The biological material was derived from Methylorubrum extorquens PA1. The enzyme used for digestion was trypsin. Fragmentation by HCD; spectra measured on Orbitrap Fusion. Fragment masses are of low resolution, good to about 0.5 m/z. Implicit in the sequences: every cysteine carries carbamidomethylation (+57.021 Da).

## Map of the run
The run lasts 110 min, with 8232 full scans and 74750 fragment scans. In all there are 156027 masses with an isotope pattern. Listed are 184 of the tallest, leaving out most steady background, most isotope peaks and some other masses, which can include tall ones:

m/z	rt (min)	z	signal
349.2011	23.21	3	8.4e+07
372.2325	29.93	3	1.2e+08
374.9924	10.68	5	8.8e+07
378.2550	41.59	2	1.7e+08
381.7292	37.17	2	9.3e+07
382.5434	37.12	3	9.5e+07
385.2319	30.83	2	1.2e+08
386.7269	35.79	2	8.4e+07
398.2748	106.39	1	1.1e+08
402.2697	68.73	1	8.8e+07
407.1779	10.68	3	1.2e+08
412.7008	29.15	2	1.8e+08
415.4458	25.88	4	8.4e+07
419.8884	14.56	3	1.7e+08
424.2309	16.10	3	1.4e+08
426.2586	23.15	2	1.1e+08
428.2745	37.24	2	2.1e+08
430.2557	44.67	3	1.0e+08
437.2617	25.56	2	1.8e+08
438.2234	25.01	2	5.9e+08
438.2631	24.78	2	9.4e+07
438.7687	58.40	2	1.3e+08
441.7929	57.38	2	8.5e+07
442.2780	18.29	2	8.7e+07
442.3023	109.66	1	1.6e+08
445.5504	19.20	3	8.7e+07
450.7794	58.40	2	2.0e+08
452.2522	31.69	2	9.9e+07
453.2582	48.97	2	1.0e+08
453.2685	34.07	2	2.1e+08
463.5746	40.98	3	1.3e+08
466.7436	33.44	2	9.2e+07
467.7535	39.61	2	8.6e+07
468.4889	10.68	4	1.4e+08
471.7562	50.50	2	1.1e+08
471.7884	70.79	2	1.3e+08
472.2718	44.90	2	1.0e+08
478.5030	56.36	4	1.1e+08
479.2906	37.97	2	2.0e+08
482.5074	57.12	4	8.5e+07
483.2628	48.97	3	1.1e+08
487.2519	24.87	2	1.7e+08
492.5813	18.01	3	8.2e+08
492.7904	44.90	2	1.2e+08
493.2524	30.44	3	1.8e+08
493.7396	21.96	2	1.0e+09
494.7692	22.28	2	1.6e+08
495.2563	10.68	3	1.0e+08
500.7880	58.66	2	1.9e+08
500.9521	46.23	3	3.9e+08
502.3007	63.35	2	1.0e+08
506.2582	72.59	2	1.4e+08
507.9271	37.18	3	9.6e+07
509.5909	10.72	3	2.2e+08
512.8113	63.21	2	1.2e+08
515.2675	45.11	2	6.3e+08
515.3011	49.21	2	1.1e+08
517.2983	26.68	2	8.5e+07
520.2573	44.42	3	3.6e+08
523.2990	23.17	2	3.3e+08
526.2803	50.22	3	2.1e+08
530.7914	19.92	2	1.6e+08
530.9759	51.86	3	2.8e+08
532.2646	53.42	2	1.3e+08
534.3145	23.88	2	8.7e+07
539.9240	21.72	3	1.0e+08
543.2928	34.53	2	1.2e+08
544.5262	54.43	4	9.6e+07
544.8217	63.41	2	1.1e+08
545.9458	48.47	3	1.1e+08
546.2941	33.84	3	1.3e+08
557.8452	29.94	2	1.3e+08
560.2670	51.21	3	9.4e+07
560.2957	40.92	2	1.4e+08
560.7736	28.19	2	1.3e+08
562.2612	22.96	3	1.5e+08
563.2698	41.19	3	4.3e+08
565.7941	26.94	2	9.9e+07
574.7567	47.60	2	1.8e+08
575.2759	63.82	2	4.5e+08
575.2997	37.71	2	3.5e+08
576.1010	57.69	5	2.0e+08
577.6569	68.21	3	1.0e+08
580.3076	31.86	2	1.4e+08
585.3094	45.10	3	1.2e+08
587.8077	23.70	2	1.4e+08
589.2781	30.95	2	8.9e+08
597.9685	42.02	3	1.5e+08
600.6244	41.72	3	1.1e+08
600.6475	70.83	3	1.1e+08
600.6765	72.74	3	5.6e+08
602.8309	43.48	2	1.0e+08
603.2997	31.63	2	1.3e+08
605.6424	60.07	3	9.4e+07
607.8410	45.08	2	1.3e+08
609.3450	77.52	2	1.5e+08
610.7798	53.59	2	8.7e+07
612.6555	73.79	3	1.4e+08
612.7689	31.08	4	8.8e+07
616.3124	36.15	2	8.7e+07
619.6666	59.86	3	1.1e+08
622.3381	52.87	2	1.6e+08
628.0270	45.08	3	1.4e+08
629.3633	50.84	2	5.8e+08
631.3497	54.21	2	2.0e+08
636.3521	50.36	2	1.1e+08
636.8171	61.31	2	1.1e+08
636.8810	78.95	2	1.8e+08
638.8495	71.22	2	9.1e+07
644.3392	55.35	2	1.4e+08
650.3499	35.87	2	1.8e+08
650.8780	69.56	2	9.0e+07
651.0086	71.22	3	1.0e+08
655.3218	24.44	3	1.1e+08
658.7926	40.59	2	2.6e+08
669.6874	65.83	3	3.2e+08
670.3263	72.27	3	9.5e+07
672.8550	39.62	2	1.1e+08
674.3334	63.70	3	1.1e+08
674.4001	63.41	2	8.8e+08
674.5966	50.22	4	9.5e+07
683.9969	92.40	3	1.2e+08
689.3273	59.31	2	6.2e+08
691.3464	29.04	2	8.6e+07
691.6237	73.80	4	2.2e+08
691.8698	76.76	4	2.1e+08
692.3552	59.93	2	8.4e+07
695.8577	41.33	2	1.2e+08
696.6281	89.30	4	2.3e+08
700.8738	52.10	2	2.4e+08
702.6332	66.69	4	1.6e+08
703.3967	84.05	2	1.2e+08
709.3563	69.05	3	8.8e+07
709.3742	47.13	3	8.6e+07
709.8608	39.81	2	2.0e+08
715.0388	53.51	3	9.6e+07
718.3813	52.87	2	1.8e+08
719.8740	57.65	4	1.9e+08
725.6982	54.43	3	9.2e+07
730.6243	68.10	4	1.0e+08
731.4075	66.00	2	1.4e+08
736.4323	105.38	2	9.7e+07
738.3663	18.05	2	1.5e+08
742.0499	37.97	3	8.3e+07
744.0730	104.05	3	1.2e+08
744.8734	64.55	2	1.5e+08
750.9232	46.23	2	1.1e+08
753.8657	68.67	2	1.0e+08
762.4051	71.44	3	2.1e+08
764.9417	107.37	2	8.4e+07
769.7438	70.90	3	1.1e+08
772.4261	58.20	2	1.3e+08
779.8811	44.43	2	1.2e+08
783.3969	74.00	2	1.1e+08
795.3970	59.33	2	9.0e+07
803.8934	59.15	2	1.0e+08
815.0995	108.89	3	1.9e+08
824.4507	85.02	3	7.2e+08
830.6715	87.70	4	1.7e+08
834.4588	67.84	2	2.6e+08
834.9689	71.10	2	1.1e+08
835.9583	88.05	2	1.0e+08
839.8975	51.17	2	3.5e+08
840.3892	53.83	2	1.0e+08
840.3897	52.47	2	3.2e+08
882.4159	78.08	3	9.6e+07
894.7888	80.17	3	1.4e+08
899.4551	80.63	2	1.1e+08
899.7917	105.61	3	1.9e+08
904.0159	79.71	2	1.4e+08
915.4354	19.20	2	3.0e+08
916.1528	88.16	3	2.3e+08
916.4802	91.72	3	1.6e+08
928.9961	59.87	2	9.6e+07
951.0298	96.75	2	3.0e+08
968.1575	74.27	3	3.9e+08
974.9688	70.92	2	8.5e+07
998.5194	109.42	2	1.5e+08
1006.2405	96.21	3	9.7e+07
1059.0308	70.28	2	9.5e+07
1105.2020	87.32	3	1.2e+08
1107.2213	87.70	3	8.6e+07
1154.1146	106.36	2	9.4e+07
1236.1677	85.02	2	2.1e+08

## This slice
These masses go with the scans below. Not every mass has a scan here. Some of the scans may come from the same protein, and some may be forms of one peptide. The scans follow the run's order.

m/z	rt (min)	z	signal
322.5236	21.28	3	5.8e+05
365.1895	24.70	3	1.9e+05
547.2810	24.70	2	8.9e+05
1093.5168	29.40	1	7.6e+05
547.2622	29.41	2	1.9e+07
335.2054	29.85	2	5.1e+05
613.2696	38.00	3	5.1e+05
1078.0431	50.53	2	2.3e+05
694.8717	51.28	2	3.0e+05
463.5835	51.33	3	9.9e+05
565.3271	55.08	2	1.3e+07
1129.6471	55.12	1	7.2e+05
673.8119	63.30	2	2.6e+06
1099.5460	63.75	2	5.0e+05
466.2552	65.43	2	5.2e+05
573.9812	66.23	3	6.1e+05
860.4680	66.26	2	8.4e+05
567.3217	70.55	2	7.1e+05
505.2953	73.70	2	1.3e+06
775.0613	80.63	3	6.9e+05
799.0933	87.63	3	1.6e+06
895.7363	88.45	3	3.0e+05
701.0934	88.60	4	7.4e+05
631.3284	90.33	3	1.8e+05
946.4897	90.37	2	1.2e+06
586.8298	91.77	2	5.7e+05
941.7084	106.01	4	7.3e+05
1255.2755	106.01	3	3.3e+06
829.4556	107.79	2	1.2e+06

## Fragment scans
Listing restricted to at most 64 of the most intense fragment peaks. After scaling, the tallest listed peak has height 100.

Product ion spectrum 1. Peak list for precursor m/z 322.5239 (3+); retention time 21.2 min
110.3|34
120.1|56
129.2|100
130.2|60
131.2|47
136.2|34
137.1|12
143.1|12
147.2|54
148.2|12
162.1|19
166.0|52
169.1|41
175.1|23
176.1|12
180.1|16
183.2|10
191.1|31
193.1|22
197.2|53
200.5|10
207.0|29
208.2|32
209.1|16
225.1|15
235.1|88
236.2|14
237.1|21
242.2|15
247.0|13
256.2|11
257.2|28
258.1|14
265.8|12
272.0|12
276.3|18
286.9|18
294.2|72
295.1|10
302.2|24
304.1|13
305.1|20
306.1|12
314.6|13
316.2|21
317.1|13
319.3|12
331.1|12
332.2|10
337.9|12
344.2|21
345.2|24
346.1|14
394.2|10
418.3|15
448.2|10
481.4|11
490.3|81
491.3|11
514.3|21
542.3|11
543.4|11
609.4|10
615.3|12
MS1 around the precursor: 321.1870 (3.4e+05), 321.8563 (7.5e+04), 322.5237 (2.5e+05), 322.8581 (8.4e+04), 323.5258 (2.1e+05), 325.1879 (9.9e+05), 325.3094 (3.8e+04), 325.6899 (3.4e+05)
Identified fragments: 110.3 -> imm H | 120.1 -> imm F | 129.2 -> y1-H2O | 147.2 -> y1 | 197.2 -> y3 2+ | 242.2 -> b2 | 294.2 -> y2 | 490.3 -> y4 | 491.3 -> y4 iso1
Possible peptides:
1. IQPHPVFK [near certain]
From: DnaJ domain-containing protein (KEC54_24030, A0A2N9AKA5, Methylorubrum extorquens)

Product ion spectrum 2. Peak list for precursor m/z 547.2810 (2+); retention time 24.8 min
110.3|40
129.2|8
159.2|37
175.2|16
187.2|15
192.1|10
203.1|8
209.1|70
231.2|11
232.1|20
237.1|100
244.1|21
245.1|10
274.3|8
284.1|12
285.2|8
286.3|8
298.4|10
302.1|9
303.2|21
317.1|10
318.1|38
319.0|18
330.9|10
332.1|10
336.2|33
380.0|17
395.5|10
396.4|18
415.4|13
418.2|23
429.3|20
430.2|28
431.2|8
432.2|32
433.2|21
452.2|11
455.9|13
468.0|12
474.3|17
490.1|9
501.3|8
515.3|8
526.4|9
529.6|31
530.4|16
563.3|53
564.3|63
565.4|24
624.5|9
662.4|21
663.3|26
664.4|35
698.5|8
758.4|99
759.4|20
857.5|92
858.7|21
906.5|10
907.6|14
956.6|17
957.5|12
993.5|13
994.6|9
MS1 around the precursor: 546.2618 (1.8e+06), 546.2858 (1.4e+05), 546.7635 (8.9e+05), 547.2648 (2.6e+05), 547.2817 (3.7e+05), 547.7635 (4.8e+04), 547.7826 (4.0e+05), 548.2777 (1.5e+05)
Identified fragments: 159.2 -> imm W | 175.2 -> y1 | 209.1 -> a2 | 237.1 -> b2 | 318.1 -> b3-H2O | 336.2 -> b3 | 418.2 -> y3 | 429.3 -> y7 2+ | 758.4 -> y6 | 759.4 -> y6 iso1 | 857.5 -> y7 | 858.7 -> y7 iso1
Possible peptides:
1. HVVPQDGWR [near certain]
From: Metallo-beta-lactamase domain-containing protein (KEC54_25875, A0AAX3WGE7, Methylorubrum extorquens)

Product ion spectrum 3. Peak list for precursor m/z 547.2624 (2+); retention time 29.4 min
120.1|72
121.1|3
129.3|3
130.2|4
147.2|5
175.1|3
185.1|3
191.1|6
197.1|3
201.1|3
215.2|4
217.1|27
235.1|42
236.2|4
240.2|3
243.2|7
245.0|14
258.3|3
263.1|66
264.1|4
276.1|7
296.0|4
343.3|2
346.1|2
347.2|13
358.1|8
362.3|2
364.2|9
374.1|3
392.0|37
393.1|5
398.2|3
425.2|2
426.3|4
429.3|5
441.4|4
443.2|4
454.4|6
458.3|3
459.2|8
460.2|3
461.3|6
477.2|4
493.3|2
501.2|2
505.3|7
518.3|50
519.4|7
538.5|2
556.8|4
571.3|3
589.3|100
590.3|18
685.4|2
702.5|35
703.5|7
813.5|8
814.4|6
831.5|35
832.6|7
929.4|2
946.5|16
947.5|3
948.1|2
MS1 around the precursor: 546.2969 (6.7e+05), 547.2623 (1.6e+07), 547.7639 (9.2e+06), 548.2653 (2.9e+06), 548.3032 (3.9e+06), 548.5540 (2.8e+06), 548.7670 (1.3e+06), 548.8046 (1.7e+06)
Identified fragments: 147.2 -> y1 | 235.1 -> a2 | 245.0 -> b2-H2O | 263.1 -> b2 | 276.1 -> y2 | 347.2 -> y3 | 364.2 -> a3 | 374.1 -> b3-H2O | 392.0 -> b3 | 393.1 -> b3 iso1 | 443.2 -> y4-H2O | 461.3 -> y4 | 477.2 -> a4 | 501.2 -> y5-NH3 | 505.3 -> b4 | 518.3 -> y5 | 519.4 -> y5 iso1 | 571.3 -> y6-H2O | 589.3 -> y6 | 590.3 -> y6 iso1 | 685.4 -> y7-NH3 | 702.5 -> y7 | 703.5 -> y7 iso1 | 813.5 -> y8-H2O | 831.5 -> y8 | 832.6 -> y8 iso1 | 946.5 -> y9
Possible peptides:
1. FDELAGNAEK [near certain]
From: OsmC family peroxiredoxin (BK022_12740, A0A1S1P070, Methylorubrum extorquens)

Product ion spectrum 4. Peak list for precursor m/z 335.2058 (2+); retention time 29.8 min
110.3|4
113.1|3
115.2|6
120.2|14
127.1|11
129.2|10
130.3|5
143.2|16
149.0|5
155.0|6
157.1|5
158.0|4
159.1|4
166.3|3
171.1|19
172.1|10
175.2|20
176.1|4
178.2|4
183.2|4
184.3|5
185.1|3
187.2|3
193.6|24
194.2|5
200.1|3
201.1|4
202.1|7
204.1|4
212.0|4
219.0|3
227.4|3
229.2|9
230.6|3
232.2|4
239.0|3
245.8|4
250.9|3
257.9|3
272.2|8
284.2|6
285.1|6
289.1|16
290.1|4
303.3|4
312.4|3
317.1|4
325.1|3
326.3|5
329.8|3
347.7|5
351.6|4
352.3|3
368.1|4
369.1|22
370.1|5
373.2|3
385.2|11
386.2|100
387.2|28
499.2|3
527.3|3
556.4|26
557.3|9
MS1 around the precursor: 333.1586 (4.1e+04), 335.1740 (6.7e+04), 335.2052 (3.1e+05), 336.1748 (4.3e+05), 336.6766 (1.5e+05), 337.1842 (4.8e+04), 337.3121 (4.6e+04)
Identified fragments: 143.2 -> a2 | 157.1 -> y1-H2O | 171.1 -> b2 | 175.2 -> y1 | 193.6 -> y4 2+ | 284.2 -> b3 | 289.1 -> y3 | 386.2 -> y4 | 387.2 -> y4 iso1 | 556.4 -> y6 | 557.3 -> y6 iso1
Possible peptides:
1. IGLPGGR [near certain]
From: DnaJ domain-containing protein (KEC54_24030, A0A2N9AKA5, Methylorubrum extorquens)

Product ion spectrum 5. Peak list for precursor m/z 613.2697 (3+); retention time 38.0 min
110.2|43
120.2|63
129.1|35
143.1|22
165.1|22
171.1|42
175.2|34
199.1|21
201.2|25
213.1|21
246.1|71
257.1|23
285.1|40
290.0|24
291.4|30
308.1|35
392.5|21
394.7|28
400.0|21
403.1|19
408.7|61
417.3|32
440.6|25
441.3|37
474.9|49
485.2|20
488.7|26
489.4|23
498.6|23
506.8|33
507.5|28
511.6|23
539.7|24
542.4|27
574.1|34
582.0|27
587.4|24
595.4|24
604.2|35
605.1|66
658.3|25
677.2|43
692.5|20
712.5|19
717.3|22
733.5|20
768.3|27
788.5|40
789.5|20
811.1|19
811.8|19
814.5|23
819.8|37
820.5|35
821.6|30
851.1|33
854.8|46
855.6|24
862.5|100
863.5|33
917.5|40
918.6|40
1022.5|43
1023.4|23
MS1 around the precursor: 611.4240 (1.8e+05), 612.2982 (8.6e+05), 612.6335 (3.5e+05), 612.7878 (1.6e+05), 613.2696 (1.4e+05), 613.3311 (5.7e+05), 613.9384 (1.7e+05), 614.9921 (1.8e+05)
Identified fragments: 110.2 -> imm H | 120.2 -> imm F | 143.1 -> b2 2+ | 175.2 -> y1 | 246.1 -> y2 | 257.1 -> a2 | 285.1 -> b2 | 400.0 -> b7-H2O 2+ | 408.7 -> b7 2+ | 485.2 -> b4 | 488.7 -> b8 2+ | 677.2 -> y11 2+ | 851.1 -> y14 2+ | 862.5 -> y7 | 863.5 -> y7 iso1 | 1022.5 -> y8 | 1023.4 -> y8 iso1
Possible peptides:
1. HFEAPPHCPMCLDAR [near certain]
From: Metallo-beta-lactamase domain-containing protein (KEC54_25875, A0AAX3WGE7, Methylorubrum extorquens)

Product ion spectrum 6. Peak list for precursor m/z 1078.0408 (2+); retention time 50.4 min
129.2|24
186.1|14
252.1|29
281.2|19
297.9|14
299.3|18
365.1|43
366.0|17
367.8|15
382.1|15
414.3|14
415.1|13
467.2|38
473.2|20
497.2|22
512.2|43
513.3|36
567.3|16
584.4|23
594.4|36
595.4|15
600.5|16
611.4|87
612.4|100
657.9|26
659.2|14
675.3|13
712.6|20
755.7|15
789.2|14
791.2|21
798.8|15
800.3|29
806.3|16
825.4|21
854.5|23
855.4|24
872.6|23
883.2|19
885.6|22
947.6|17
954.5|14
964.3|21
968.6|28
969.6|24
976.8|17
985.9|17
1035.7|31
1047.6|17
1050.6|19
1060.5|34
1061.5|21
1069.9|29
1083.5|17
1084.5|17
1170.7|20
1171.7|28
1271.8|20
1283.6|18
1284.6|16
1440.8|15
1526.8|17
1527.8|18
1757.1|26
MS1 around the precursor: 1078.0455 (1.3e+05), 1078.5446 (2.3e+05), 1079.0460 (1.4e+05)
Identified fragments: 186.1 -> b2 | 281.2 -> b3-H2O | 299.3 -> b3 | 594.4 -> y5 | 595.4 -> y5 iso1 | 611.4 -> b6-H2O | 612.4 -> b6-NH3 | 854.5 -> y7 or b9-H2O | 855.4 -> b9-NH3 | 872.6 -> b9 | 968.6 -> y8 | 985.9 -> y18 2+ or b10 | 1083.5 -> y9 | 1170.7 -> y10 or b12-NH3 | 1283.6 -> y11 | 1284.6 -> y11 iso1 | 1526.8 -> y14 | 1527.8 -> y14 iso1
Possible peptides:
1. GKITTQSGVLSDNPYGFNTR [near certain]
From: OsmC family peroxiredoxin (BK022_12740, A0A1S1P070, Methylorubrum extorquens)

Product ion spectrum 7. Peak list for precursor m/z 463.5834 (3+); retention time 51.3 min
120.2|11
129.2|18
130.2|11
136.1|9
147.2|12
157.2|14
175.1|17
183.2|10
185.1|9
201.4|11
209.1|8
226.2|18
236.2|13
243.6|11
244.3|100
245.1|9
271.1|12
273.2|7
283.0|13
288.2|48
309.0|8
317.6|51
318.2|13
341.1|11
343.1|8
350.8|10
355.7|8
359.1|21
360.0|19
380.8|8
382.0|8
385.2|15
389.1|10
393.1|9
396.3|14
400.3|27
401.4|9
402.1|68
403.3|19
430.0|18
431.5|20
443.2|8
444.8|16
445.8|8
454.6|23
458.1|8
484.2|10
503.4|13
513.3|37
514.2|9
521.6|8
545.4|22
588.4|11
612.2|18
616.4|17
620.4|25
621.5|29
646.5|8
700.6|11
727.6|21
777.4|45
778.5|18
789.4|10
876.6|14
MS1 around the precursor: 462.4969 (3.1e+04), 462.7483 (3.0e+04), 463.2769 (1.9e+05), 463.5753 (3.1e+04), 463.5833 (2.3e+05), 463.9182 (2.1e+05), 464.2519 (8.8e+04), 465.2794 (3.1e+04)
Identified fragments: 129.2 -> y1-H2O | 136.1 -> imm Y | 147.2 -> y1 | 226.2 -> y2-H2O | 244.3 -> y2 | 288.2 -> b2 | 385.2 -> b3-NH3 | 389.1 -> b6 2+ | 400.3 -> y4 | 401.4 -> y4 iso1 | 402.1 -> b3 | 403.3 -> b3 iso1 | 513.3 -> y5 | 514.2 -> y5 iso1 | 727.6 -> y7 | 777.4 -> b6 | 778.5 -> b6 iso1
Possible peptides:
1. MRNPYDVLGVPK [near certain]
From: DnaJ domain-containing protein (KEC54_24030, A0A2N9AKA5, Methylorubrum extorquens)

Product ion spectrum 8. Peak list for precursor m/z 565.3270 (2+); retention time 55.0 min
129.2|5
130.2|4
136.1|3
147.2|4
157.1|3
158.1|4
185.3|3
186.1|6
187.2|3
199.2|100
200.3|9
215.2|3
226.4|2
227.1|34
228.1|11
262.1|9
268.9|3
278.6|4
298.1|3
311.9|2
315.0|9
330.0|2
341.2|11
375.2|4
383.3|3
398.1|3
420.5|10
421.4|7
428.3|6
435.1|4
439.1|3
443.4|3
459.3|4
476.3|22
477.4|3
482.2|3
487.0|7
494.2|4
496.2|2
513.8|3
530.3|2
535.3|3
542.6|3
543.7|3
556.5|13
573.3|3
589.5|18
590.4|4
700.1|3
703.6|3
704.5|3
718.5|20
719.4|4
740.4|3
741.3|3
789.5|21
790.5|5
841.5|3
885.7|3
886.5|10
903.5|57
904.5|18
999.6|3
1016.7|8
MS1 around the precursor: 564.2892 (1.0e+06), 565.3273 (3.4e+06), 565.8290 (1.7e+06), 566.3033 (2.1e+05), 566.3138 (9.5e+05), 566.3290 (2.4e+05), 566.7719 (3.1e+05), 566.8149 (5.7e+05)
Identified fragments: 129.2 -> y1-H2O | 147.2 -> y1 | 199.2 -> a2 | 227.1 -> b2 | 262.1 -> y2 | 341.2 -> b3 | 375.2 -> y3 | 459.3 -> y4-NH3 | 476.3 -> y4 | 477.4 -> y4 iso1 | 556.5 -> precursor-H2O 2+ | 589.5 -> y5 | 590.4 -> y5 iso1 | 718.5 -> y6 | 719.4 -> y6 iso1 | 789.5 -> y7 | 790.5 -> y7 iso1 | 886.5 -> y8-NH3 | 903.5 -> y8 | 904.5 -> y8 iso1 | 999.6 -> y9-NH3 | 1016.7 -> y9
Possible peptides:
1. LLNAEITLDK [near certain]
From: OsmC family peroxiredoxin (BK022_12740, A0A1S1P070, Methylorubrum extorquens)

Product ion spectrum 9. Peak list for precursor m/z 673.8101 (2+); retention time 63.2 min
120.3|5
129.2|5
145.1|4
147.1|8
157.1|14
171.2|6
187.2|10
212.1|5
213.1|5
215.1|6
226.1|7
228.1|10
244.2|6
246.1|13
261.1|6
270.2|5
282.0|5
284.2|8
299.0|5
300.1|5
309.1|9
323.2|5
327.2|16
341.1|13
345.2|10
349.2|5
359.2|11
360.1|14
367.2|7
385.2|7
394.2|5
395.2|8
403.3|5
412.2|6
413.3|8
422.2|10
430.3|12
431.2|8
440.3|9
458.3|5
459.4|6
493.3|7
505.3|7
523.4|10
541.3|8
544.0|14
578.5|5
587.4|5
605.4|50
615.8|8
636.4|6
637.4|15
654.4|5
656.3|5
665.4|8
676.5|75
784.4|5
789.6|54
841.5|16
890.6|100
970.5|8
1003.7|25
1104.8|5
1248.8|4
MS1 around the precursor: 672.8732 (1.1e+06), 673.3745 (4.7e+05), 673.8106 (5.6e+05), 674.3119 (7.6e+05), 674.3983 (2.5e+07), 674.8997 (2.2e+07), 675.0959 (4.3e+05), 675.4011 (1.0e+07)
Identified fragments: 120.3 -> imm F | 145.1 -> a2 | 157.1 -> y1-H2O | 212.1 -> b3-H2O | 215.1 -> y2-NH3 | 349.2 -> a4 | 359.2 -> b4-H2O | 360.1 -> b4-NH3 | 493.3 -> y5 | 637.4 -> y7 | 784.4 -> y8 | 841.5 -> y9 | 970.5 -> y10
Possible peptides:
1. ATGFEGFSGFGGGR [very likely]
From: DnaJ domain-containing protein (KEC54_24030, A0A2N9AKA5, Methylorubrum extorquens)

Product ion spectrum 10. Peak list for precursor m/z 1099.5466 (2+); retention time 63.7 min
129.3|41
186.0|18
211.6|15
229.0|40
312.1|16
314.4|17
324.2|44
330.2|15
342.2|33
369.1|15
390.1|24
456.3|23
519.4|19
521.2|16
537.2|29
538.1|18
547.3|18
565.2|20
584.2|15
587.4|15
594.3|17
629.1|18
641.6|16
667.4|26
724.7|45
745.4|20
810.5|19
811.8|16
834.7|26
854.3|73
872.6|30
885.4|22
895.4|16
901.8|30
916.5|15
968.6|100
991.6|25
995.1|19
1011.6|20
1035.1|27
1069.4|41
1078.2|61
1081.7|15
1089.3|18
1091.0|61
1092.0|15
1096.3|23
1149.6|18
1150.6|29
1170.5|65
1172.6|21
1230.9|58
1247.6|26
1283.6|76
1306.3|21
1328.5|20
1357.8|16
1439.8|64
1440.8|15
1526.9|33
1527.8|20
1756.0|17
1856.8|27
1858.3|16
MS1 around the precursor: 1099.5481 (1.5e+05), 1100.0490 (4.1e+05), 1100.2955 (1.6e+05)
Against scan 6, the neutral mass is about 43.01 Da heavier. Recurring here: scan 6's y5, y8, y11 and y14. Moved by the same mass: scan 6's b2 to 229.0, b3 to 342.2.
Identified fragments: 229.0 -> b2 | 314.4 -> a3 | 324.2 -> b3-H2O | 342.2 -> b3 | 390.1 -> y3 | 519.4 -> y4-H2O | 537.2 -> y4 | 594.3 -> y5 | 854.3 -> y7 | 968.6 -> y8 | 1011.6 -> b10-NH3 | 1170.5 -> y10 | 1230.9 -> b12 | 1283.6 -> y11 | 1439.8 -> y13 | 1440.8 -> y13 iso1 | 1526.9 -> y14 | 1527.8 -> y14 iso1 | 1756.0 -> y16 | 1856.8 -> y17
Possible peptides:
1. [Carbamyl]-GKITTQSGVLSDNPYGFNTR [toss-up]
2. GK[Carbamyl]ITTQSGVLSDNPYGFNTR [long shot]
The doubt is over which residue is modified.
From: OsmC family peroxiredoxin (BK022_12740, A0A1S1P070, Methylorubrum extorquens), if the peptide is right

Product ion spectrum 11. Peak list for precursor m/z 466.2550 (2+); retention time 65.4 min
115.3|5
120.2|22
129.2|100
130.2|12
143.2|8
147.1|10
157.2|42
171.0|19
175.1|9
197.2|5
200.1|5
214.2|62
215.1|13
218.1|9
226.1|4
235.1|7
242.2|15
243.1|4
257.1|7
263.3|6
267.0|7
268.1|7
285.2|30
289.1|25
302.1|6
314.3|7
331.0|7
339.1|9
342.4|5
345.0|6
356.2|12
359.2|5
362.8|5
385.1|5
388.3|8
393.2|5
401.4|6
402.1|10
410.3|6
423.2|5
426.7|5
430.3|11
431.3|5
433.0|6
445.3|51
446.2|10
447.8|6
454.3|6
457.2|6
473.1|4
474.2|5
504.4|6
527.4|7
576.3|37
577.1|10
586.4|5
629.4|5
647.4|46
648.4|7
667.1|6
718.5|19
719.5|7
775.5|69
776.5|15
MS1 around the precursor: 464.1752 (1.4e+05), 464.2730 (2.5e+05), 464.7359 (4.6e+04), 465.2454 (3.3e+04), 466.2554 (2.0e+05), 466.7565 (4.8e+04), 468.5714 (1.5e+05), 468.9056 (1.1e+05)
Identified fragments: no ion series assigned
Possible peptides: none found

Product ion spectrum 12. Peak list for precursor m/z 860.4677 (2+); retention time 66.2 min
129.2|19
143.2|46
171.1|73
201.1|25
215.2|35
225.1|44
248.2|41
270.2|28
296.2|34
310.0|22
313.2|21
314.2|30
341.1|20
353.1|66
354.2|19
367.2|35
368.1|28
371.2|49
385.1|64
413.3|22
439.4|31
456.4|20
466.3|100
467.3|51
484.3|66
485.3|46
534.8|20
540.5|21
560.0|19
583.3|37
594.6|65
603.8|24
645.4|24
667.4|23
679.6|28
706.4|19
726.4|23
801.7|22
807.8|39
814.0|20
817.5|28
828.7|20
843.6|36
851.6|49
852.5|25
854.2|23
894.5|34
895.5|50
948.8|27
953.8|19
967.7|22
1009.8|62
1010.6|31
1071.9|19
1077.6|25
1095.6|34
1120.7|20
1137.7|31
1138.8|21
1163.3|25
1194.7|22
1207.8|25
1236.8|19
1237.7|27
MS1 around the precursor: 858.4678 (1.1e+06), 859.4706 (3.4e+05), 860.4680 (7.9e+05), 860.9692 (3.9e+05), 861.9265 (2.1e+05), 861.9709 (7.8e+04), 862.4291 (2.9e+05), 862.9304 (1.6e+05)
Identified fragments: 129.2 -> y1-H2O | 143.2 -> a2 | 171.1 -> b2 | 248.2 -> y2 | 270.2 -> b3 | 353.1 -> b4-H2O | 354.2 -> b4-H2O iso1 | 371.2 -> b4 | 456.4 -> a5 | 466.3 -> b5-H2O | 484.3 -> b5 | 583.3 -> b6 | 851.6 -> precursor-H2O 2+ | 894.5 -> y8 | 1137.7 -> y10 | 1138.8 -> y10 iso1
Possible peptides:
1. AVVTLVQDGDGFK[Carbamyl]VTK [very likely]
From: OsmC family peroxiredoxin (BK022_12740, A0A1S1P070, Methylorubrum extorquens)

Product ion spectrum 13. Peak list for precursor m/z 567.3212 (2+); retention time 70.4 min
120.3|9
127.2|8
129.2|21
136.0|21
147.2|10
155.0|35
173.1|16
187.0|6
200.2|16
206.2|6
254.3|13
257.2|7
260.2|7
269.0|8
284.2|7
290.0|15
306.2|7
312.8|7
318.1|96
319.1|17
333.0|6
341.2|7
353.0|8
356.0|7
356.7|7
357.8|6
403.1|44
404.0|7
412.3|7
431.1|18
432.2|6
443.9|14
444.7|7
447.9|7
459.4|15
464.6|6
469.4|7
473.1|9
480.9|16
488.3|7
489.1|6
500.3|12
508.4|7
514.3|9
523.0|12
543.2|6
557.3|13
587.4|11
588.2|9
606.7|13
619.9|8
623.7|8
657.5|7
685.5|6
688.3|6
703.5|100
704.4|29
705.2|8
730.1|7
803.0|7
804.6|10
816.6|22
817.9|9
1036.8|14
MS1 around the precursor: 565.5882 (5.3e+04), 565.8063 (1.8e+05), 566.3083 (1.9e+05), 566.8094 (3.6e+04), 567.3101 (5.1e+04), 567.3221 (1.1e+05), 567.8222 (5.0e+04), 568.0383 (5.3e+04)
Identified fragments: 120.3 -> imm F | 127.2 -> a2 | 129.2 -> y1-H2O | 136.0 -> imm Y | 147.2 -> y1 | 155.0 -> b2 | 260.2 -> y2 | 318.1 -> b3 | 431.1 -> b4 | 432.2 -> b4 iso1 | 459.4 -> y5 | 500.3 -> a5 | 657.5 -> b6-H2O | 685.5 -> y7-H2O | 703.5 -> y7 | 704.4 -> y7 iso1 | 816.6 -> y8 | 1036.8 -> y10
Possible peptides:
1. PGYLPFAGALK [near certain]
From: Metallo-beta-lactamase domain-containing protein (KEC54_25875, A0AAX3WGE7, Methylorubrum extorquens)

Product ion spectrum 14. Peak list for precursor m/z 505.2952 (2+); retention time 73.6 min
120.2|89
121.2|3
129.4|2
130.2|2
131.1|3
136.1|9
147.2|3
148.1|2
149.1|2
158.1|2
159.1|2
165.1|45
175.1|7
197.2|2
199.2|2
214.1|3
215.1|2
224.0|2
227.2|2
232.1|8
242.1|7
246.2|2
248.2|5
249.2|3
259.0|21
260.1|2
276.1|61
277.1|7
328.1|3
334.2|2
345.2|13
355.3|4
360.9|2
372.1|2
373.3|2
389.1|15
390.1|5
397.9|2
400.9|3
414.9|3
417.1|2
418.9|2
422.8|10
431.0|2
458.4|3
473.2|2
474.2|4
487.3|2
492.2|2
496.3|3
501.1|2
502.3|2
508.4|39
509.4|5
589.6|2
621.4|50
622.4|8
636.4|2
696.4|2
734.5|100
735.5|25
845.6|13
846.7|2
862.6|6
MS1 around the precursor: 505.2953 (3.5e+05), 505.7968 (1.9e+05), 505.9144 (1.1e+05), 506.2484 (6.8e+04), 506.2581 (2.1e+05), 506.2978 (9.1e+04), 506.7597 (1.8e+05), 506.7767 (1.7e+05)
Identified fragments: 136.1 -> imm Y | 175.1 -> y1 | 214.1 -> y2-H2O | 232.1 -> y2 | 248.2 -> a2 | 259.0 -> b2-NH3 | 276.1 -> b2 | 328.1 -> y3-NH3 | 345.2 -> y3 | 372.1 -> b3-NH3 | 389.1 -> b3 | 390.1 -> b3 iso1 | 496.3 -> precursor-H2O 2+ | 508.4 -> y4 | 509.4 -> y4 iso1 | 621.4 -> y5 | 622.4 -> y5 iso1 | 734.5 -> y6 | 735.5 -> y6 iso1 | 845.6 -> y7-NH3 | 846.7 -> y7-NH3 iso1 | 862.6 -> y7
Possible peptides:
1. FQLLYLGR [near certain]
From: Glutathione S-transferase family protein (KEC54_13020, A0AAX3WLC4, Methylorubrum extorquens)

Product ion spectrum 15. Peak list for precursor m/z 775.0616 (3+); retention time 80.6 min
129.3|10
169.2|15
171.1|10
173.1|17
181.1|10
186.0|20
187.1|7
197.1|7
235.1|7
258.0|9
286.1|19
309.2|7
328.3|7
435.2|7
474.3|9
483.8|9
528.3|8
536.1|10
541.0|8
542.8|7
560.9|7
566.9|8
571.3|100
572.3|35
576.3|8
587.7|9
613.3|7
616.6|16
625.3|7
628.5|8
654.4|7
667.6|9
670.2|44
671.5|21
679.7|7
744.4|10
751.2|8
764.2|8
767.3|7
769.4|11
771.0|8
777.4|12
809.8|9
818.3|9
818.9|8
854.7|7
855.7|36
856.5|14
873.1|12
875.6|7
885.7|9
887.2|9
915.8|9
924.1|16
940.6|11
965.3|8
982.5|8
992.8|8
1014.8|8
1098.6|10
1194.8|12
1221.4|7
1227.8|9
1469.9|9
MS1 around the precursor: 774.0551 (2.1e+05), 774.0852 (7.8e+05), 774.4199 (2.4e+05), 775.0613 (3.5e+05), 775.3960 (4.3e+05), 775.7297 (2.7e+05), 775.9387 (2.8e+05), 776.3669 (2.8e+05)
Identified fragments: 173.1 -> a2 | 286.1 -> y2-H2O or y5 2+ | 474.3 -> y4 | 571.3 -> y5 | 572.3 -> y5 iso1 | 670.2 -> y6 or y19 3+ | 671.5 -> y13 2+ | 769.4 -> precursor-H2O 3+ | 818.3 -> b16-H2O 2+ | 855.7 -> y8 | 856.5 -> y8 iso1 | 982.5 -> b9
Possible peptides:
1. SIDFVHGLIDEGGQGQVPGLER [very likely]
From: Patatin-like phospholipase family protein (KEC54_09180, A0AAX3WJT7, Methylorubrum extorquens)

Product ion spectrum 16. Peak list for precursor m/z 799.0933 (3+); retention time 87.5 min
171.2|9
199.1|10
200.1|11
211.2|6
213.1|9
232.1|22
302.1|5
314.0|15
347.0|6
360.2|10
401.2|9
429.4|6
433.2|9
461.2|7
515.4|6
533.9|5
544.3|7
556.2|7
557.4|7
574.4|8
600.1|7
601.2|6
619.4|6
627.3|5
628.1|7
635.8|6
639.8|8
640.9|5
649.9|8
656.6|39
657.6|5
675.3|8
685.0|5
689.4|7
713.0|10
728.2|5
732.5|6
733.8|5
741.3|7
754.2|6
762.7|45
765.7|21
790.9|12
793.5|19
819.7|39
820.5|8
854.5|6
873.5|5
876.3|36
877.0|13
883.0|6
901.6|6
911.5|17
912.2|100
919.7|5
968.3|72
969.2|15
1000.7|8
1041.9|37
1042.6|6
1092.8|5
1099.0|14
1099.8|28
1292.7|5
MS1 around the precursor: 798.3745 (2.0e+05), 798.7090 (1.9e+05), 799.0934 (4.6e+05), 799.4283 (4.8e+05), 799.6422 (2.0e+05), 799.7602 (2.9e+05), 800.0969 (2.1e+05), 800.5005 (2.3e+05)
Identified fragments: 171.2 -> a2 | 199.1 -> b2 | 232.1 -> y2 | 314.0 -> b3 | 347.0 -> y3 | 401.2 -> y7 2+ | 433.2 -> a4 | 461.2 -> b4 | 556.2 -> b5-H2O | 574.4 -> b5 | 627.3 -> b6-H2O | 628.1 -> y11 2+ | 656.6 -> y12 2+ | 762.7 -> y14 2+ | 765.7 -> y21 3+ | 793.5 -> precursor-H2O 3+ | 819.7 -> y15 2+ | 876.3 -> y16 2+ | 911.5 -> y17 2+ | 968.3 -> y18 2+ | 1041.9 -> y19 2+ | 1099.0 -> y20 2+
Possible peptides:
1. TPDFLALNPDGRVPTLVLEDGR [near certain]
From: Glutathione S-transferase family protein (KEC54_13020, A0AAX3WLC4, Methylorubrum extorquens)

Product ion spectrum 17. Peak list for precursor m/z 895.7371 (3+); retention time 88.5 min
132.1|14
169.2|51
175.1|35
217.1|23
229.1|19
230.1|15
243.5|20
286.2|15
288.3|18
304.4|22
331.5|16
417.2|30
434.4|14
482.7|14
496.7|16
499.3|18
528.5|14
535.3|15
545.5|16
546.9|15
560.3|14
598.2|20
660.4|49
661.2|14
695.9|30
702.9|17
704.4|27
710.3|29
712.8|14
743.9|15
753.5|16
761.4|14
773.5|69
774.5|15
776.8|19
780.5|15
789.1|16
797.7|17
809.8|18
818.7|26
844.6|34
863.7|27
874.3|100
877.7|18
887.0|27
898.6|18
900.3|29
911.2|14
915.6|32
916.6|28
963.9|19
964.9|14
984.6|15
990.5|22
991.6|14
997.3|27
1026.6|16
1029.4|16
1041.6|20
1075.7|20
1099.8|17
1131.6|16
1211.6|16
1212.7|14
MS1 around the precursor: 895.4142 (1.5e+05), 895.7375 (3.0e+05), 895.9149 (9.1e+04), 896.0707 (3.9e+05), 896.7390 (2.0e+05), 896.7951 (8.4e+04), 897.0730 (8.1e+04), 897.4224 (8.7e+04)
Identified fragments: 175.1 -> y1 | 304.4 -> y2 | 417.2 -> y3 | 499.3 -> b5-NH3 | 545.5 -> y4 | 660.4 -> y5 | 661.2 -> y5 iso1 | 704.4 -> b7 or b13 2+ | 773.5 -> y6 | 774.5 -> y6 iso1 | 844.6 -> y7 | 898.6 -> y8-NH3 | 915.6 -> y8 | 1026.6 -> y9-H2O | 1131.6 -> y10 | 1211.6 -> b11 | 1212.7 -> b11 iso1
Possible peptides:
1. TENGNMGFEACPVFSEAALDQIER [very likely]
From: Metallo-beta-lactamase domain-containing protein (KEC54_25875, A0AAX3WGE7, Methylorubrum extorquens)

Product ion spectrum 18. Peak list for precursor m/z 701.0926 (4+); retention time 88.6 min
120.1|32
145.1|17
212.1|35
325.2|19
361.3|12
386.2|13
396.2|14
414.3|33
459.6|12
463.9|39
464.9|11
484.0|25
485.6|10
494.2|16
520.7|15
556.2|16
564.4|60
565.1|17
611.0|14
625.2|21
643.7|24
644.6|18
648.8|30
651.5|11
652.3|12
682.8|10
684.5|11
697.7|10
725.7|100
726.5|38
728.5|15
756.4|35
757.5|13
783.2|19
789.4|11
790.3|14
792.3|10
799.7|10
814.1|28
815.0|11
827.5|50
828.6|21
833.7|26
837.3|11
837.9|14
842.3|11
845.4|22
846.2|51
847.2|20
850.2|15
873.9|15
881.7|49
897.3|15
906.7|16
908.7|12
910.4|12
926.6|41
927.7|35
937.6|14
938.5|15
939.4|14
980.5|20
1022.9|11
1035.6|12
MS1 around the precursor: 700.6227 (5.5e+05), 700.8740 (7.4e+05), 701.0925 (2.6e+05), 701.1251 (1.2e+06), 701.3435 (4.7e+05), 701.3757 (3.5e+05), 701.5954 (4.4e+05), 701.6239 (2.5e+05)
Identified fragments: 120.1 -> imm F | 145.1 -> a2 | 414.3 -> y7 2+ | 556.2 -> y15 3+ or y4-H2O | 725.7 -> y13 2+ or b13 2+ | 728.5 -> y6 | 783.2 -> y14 2+ | 789.4 -> b7 | 827.5 -> y7 | 828.6 -> y7 iso1 | 833.7 -> y15 2+ | 1035.6 -> y9
Possible peptides:
1. TAFPEGWEAFTDPGFIAHVGPVYHR [very likely]
From: Thioesterase (BK022_25080, A0A1S1NV99, Methylorubrum extorquens)

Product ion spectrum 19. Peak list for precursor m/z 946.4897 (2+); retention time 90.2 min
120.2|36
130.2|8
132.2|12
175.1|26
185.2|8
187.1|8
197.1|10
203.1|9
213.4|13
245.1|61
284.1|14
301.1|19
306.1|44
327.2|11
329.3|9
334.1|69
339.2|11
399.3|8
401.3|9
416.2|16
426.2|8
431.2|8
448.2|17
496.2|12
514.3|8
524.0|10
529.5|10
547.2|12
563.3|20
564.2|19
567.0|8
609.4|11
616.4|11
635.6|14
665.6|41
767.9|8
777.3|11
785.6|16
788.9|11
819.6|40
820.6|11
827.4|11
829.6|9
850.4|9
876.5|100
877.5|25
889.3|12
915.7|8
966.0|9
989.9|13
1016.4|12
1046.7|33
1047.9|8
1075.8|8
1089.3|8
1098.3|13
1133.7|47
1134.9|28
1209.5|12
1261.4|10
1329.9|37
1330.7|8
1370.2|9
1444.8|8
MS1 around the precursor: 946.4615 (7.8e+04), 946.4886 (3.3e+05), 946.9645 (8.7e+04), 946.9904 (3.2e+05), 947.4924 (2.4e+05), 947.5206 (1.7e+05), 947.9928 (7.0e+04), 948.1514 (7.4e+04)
Identified fragments: 175.1 -> y1 | 306.1 -> a2 | 334.1 -> b2 | 401.3 -> y3 | 431.2 -> b3-NH3 | 448.2 -> b3 | 524.0 -> y10 2+ | 563.3 -> b4 | 635.6 -> y5 | 665.6 -> y13 2+ | 819.6 -> y7 | 820.6 -> y7 iso1 | 829.6 -> b7-NH3 | 876.5 -> y8 | 877.5 -> y8 iso1 | 989.9 -> y9 | 1016.4 -> b9 | 1046.7 -> y10 | 1047.9 -> y10 iso1 | 1133.7 -> y11 | 1134.9 -> y11 iso1 | 1329.9 -> y13 | 1330.7 -> y13 iso1 | 1444.8 -> y14
Possible peptides:
1. FWNDPVSGIGPSAYLIR [near certain]
From: Metallo-beta-lactamase domain-containing protein (KEC54_25875, A0AAX3WGE7, Methylorubrum extorquens)

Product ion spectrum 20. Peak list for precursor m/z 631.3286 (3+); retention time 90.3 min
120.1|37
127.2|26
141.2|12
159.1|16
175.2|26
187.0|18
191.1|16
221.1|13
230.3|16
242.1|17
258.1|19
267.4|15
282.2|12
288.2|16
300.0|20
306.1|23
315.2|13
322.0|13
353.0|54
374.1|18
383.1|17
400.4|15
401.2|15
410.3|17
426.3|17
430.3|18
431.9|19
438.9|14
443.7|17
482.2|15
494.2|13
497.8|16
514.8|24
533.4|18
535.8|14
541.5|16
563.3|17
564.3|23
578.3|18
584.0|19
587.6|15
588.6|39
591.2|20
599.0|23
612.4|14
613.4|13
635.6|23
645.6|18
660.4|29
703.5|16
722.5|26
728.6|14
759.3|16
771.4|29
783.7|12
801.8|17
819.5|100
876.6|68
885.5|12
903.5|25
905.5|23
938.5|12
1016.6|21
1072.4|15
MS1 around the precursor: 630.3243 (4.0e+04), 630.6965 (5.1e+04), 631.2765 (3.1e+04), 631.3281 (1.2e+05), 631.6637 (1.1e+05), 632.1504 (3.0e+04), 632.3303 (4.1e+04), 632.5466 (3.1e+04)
The same neutral mass as scan 19, at another charge and at about the same time. Shared peaks include scan 19's b4, b9, y1, y5, y7 and y8.
Identified fragments: 120.1 -> imm F | 159.1 -> imm W | 175.2 -> y1 | 288.2 -> y2 | 410.3 -> y7 2+ | 430.3 -> b3-H2O | 438.9 -> y8 2+ | 563.3 -> b4 | 564.3 -> y4 | 635.6 -> y5 | 660.4 -> b5 | 722.5 -> y6 | 819.5 -> y7 | 876.6 -> y8 | 903.5 -> b8 | 1016.6 -> b9
Possible peptides:
1. FWNDPVSGIGPSAYLIR [near certain]
From: Metallo-beta-lactamase domain-containing protein (KEC54_25875, A0AAX3WGE7, Methylorubrum extorquens)

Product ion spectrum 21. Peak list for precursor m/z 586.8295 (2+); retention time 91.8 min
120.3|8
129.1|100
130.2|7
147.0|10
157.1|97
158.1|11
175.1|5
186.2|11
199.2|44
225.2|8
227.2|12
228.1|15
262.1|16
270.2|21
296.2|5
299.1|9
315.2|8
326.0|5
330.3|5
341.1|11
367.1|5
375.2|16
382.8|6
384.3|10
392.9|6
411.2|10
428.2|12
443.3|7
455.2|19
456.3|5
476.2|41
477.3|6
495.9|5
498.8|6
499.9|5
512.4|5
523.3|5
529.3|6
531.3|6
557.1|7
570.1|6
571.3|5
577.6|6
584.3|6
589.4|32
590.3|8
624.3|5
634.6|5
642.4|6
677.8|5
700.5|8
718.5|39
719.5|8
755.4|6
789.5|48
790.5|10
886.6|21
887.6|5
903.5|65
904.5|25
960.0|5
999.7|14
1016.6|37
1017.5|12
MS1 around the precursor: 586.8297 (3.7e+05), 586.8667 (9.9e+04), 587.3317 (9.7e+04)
Compared with scan 8, this peptide measures about 43.01 Da heavier. Shared peaks include that scan's y2, y3, y4, y5, y6, y7, y8 and y9. Moved by the same mass: scan 8's b2 to 270.2, b3 to 384.3.
Identified fragments: 129.1 -> a1 | 147.0 -> y1 | 157.1 -> b1 | 262.1 -> y2 | 270.2 -> b2 | 375.2 -> y3 | 384.3 -> b3 | 455.2 -> b4 | 456.3 -> b4 iso1 | 476.2 -> y4 | 477.3 -> y4 iso1 | 584.3 -> b5 | 589.4 -> y5 | 590.3 -> y5 iso1 | 700.5 -> y6-H2O | 718.5 -> y6 | 719.5 -> y6 iso1 | 789.5 -> y7 | 790.5 -> y7 iso1 | 903.5 -> y8 | 904.5 -> y8 iso1 | 1016.6 -> y9 | 1017.5 -> y9 iso1
Possible peptides:
1. [Carbamyl]-LLNAEITLDK [very likely]
From: OsmC family peroxiredoxin (BK022_12740, A0A1S1P070, Methylorubrum extorquens)

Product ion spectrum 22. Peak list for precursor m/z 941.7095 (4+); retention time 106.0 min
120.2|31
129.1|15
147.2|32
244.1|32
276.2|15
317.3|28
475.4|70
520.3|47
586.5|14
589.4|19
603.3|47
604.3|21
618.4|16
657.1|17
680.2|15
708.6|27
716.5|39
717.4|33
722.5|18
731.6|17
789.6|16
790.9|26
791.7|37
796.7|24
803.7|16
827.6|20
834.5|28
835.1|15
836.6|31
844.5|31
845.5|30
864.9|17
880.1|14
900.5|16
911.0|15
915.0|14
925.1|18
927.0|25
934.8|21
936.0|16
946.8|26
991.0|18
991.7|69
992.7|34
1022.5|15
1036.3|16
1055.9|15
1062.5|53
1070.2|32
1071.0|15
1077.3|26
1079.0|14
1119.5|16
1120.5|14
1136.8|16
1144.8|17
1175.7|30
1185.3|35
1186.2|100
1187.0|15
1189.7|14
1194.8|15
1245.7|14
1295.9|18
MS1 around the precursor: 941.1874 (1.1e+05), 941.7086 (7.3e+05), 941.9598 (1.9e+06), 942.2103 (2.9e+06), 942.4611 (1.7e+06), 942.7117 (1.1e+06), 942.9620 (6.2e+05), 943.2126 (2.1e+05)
Identified fragments: 120.2 -> imm F | 129.1 -> y1-H2O | 147.2 -> y1 | 317.3 -> y3 | 475.4 -> y5 | 520.3 -> b4 | 603.3 -> y6 | 604.3 -> y6 iso1 | 716.5 -> y7 | 844.5 -> y8 | 911.0 -> b17 2+ | 927.0 -> y26 3+ | 946.8 -> b18 2+ | 991.7 -> y9 | 992.7 -> y9 iso1 | 1062.5 -> y10 | 1070.2 -> b20 2+ | 1175.7 -> y11 | 1185.3 -> b22-H2O 2+
Possible peptides:
1. FENEPGTNPEELIAAAHASCFTMALAFQLQSAGLK [very likely]
From: OsmC family peroxiredoxin (BK022_12740, A0A1S1P070, Methylorubrum extorquens)

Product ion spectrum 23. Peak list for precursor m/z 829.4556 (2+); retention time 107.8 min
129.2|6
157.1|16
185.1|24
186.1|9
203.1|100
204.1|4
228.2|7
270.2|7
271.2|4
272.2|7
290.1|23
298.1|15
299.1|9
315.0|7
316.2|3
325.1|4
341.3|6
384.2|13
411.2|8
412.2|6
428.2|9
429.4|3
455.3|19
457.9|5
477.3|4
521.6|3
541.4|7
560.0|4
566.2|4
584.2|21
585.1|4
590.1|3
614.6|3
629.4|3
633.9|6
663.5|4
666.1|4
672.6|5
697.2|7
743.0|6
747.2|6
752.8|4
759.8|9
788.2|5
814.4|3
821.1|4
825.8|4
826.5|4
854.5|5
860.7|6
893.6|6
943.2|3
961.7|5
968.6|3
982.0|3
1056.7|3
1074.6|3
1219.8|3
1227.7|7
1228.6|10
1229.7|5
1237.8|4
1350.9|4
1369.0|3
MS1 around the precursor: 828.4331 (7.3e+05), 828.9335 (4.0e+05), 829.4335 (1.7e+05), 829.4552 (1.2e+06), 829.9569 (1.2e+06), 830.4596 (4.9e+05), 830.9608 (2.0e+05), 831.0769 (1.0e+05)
Relative to scan 21, this peptide measures about 485.25 Da heavier. Recurring here: that scan's b1, b2, b3, b4 and b5. Moved by the same mass: that scan's y5 to 1074.6 (y10 here).
Identified fragments: 129.2 -> a1 | 157.1 -> b1 | 185.1 -> y2-H2O | 203.1 -> y2 | 270.2 -> b2 | 272.2 -> y3-H2O | 290.1 -> y3 | 384.2 -> b3 | 455.3 -> b4 | 584.2 -> b5 | 585.1 -> b5 iso1 | 697.2 -> b6 | 893.6 -> b8-H2O | 1074.6 -> y10 | 1227.7 -> a11 | 1237.8 -> b11-H2O | 1350.9 -> b12-H2O
Possible peptides:
1. [Carbamyl]-LLNAEITLDKTLSPS [very likely]
From: OsmC family peroxiredoxin (BK022_12740, A0A1S1P070, Methylorubrum extorquens)

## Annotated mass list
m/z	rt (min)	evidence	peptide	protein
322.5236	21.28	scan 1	IQPHPVFK	DnaJ domain-containing protein (A0A2N9AKA5)
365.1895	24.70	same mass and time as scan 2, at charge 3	HVVPQDGWR	Metallo-beta-lactamase domain-containing protein (A0AAX3WGE7)
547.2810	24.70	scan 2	HVVPQDGWR	Metallo-beta-lactamase domain-containing protein (A0AAX3WGE7)
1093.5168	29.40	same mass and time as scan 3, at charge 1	FDELAGNAEK	OsmC family peroxiredoxin (A0A1S1P070)
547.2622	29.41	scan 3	FDELAGNAEK	OsmC family peroxiredoxin (A0A1S1P070)
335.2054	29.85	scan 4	IGLPGGR	DnaJ domain-containing protein (A0A2N9AKA5)
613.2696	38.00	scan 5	HFEAPPHCPMCLDAR	Metallo-beta-lactamase domain-containing protein (A0AAX3WGE7)
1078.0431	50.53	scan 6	GKITTQSGVLSDNPYGFNTR	OsmC family peroxiredoxin (A0A1S1P070)
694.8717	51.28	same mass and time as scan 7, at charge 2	MRNPYDVLGVPK	DnaJ domain-containing protein (A0A2N9AKA5)
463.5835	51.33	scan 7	MRNPYDVLGVPK	DnaJ domain-containing protein (A0A2N9AKA5)
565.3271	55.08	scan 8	LLNAEITLDK	OsmC family peroxiredoxin (A0A1S1P070)
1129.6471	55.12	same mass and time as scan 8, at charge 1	LLNAEITLDK	OsmC family peroxiredoxin (A0A1S1P070)
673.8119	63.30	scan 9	ATGFEGFSGFGGGR	DnaJ domain-containing protein (A0A2N9AKA5)
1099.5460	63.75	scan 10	[Carbamyl]-GKITTQSGVLSDNPYGFNTR (uncertain)	OsmC family peroxiredoxin (A0A1S1P070), if the peptide is right
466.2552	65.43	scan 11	unlabelled	-
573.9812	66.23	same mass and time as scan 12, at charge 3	AVVTLVQDGDGFK[Carbamyl]VTK	OsmC family peroxiredoxin (A0A1S1P070)
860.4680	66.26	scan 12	AVVTLVQDGDGFK[Carbamyl]VTK	OsmC family peroxiredoxin (A0A1S1P070)
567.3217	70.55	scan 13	PGYLPFAGALK	Metallo-beta-lactamase domain-containing protein (A0AAX3WGE7)
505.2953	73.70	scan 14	FQLLYLGR	Glutathione S-transferase family protein (A0AAX3WLC4)
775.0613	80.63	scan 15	SIDFVHGLIDEGGQGQVPGLER	Patatin-like phospholipase family protein (A0AAX3WJT7)
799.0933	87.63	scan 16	TPDFLALNPDGRVPTLVLEDGR	Glutathione S-transferase family protein (A0AAX3WLC4)
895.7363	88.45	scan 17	TENGNMGFEACPVFSEAALDQIER	Metallo-beta-lactamase domain-containing protein (A0AAX3WGE7)
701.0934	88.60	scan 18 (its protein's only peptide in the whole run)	TAFPEGWEAFTDPGFIAHVGPVYHR	Thioesterase (A0A1S1NV99) (rests on one peptide)
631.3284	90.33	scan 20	FWNDPVSGIGPSAYLIR	Metallo-beta-lactamase domain-containing protein (A0AAX3WGE7)
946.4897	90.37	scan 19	FWNDPVSGIGPSAYLIR	Metallo-beta-lactamase domain-containing protein (A0AAX3WGE7)
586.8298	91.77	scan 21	[Carbamyl]-LLNAEITLDK	OsmC family peroxiredoxin (A0A1S1P070)
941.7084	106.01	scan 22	FENEPGTNPEELIAAAHASCFTMALAFQLQSAGLK	OsmC family peroxiredoxin (A0A1S1P070)
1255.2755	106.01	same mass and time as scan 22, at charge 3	FENEPGTNPEELIAAAHASCFTMALAFQLQSAGLK	OsmC family peroxiredoxin (A0A1S1P070)
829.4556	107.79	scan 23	[Carbamyl]-LLNAEITLDKTLSPS	OsmC family peroxiredoxin (A0A1S1P070)

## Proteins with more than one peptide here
- Scans 1, 4, 7 and 9: 4 peptides of DnaJ domain-containing protein (KEC54_24030, A0A2N9AKA5, Methylorubrum extorquens). These scans cover residues 1-12, 76-89, 167-173 and 213-220 of its 314 residues.
- Scans 2, 5, 13, 17, 19 and 20: 5 peptides of Metallo-beta-lactamase domain-containing protein (KEC54_25875, A0AAX3WGE7, Methylorubrum extorquens). These scans cover residues 2-12, 27-50 and 75-115 of its 290 residues.
- Scans 3, 6, 8, 12, 21, 22 and 23: 6 peptides of OsmC family peroxiredoxin (BK022_12740, A0A1S1P070, Methylorubrum extorquens). These scans cover residues 19-73, 81-96, 113-122 and 129-143 of its 143 residues. Scan 10 may belong here too.
- Scans 14 and 16: 2 peptides of Glutathione S-transferase family protein (KEC54_13020, A0AAX3WLC4, Methylorubrum extorquens). These scans cover residues 41-62 and 111-118 of its 195 residues.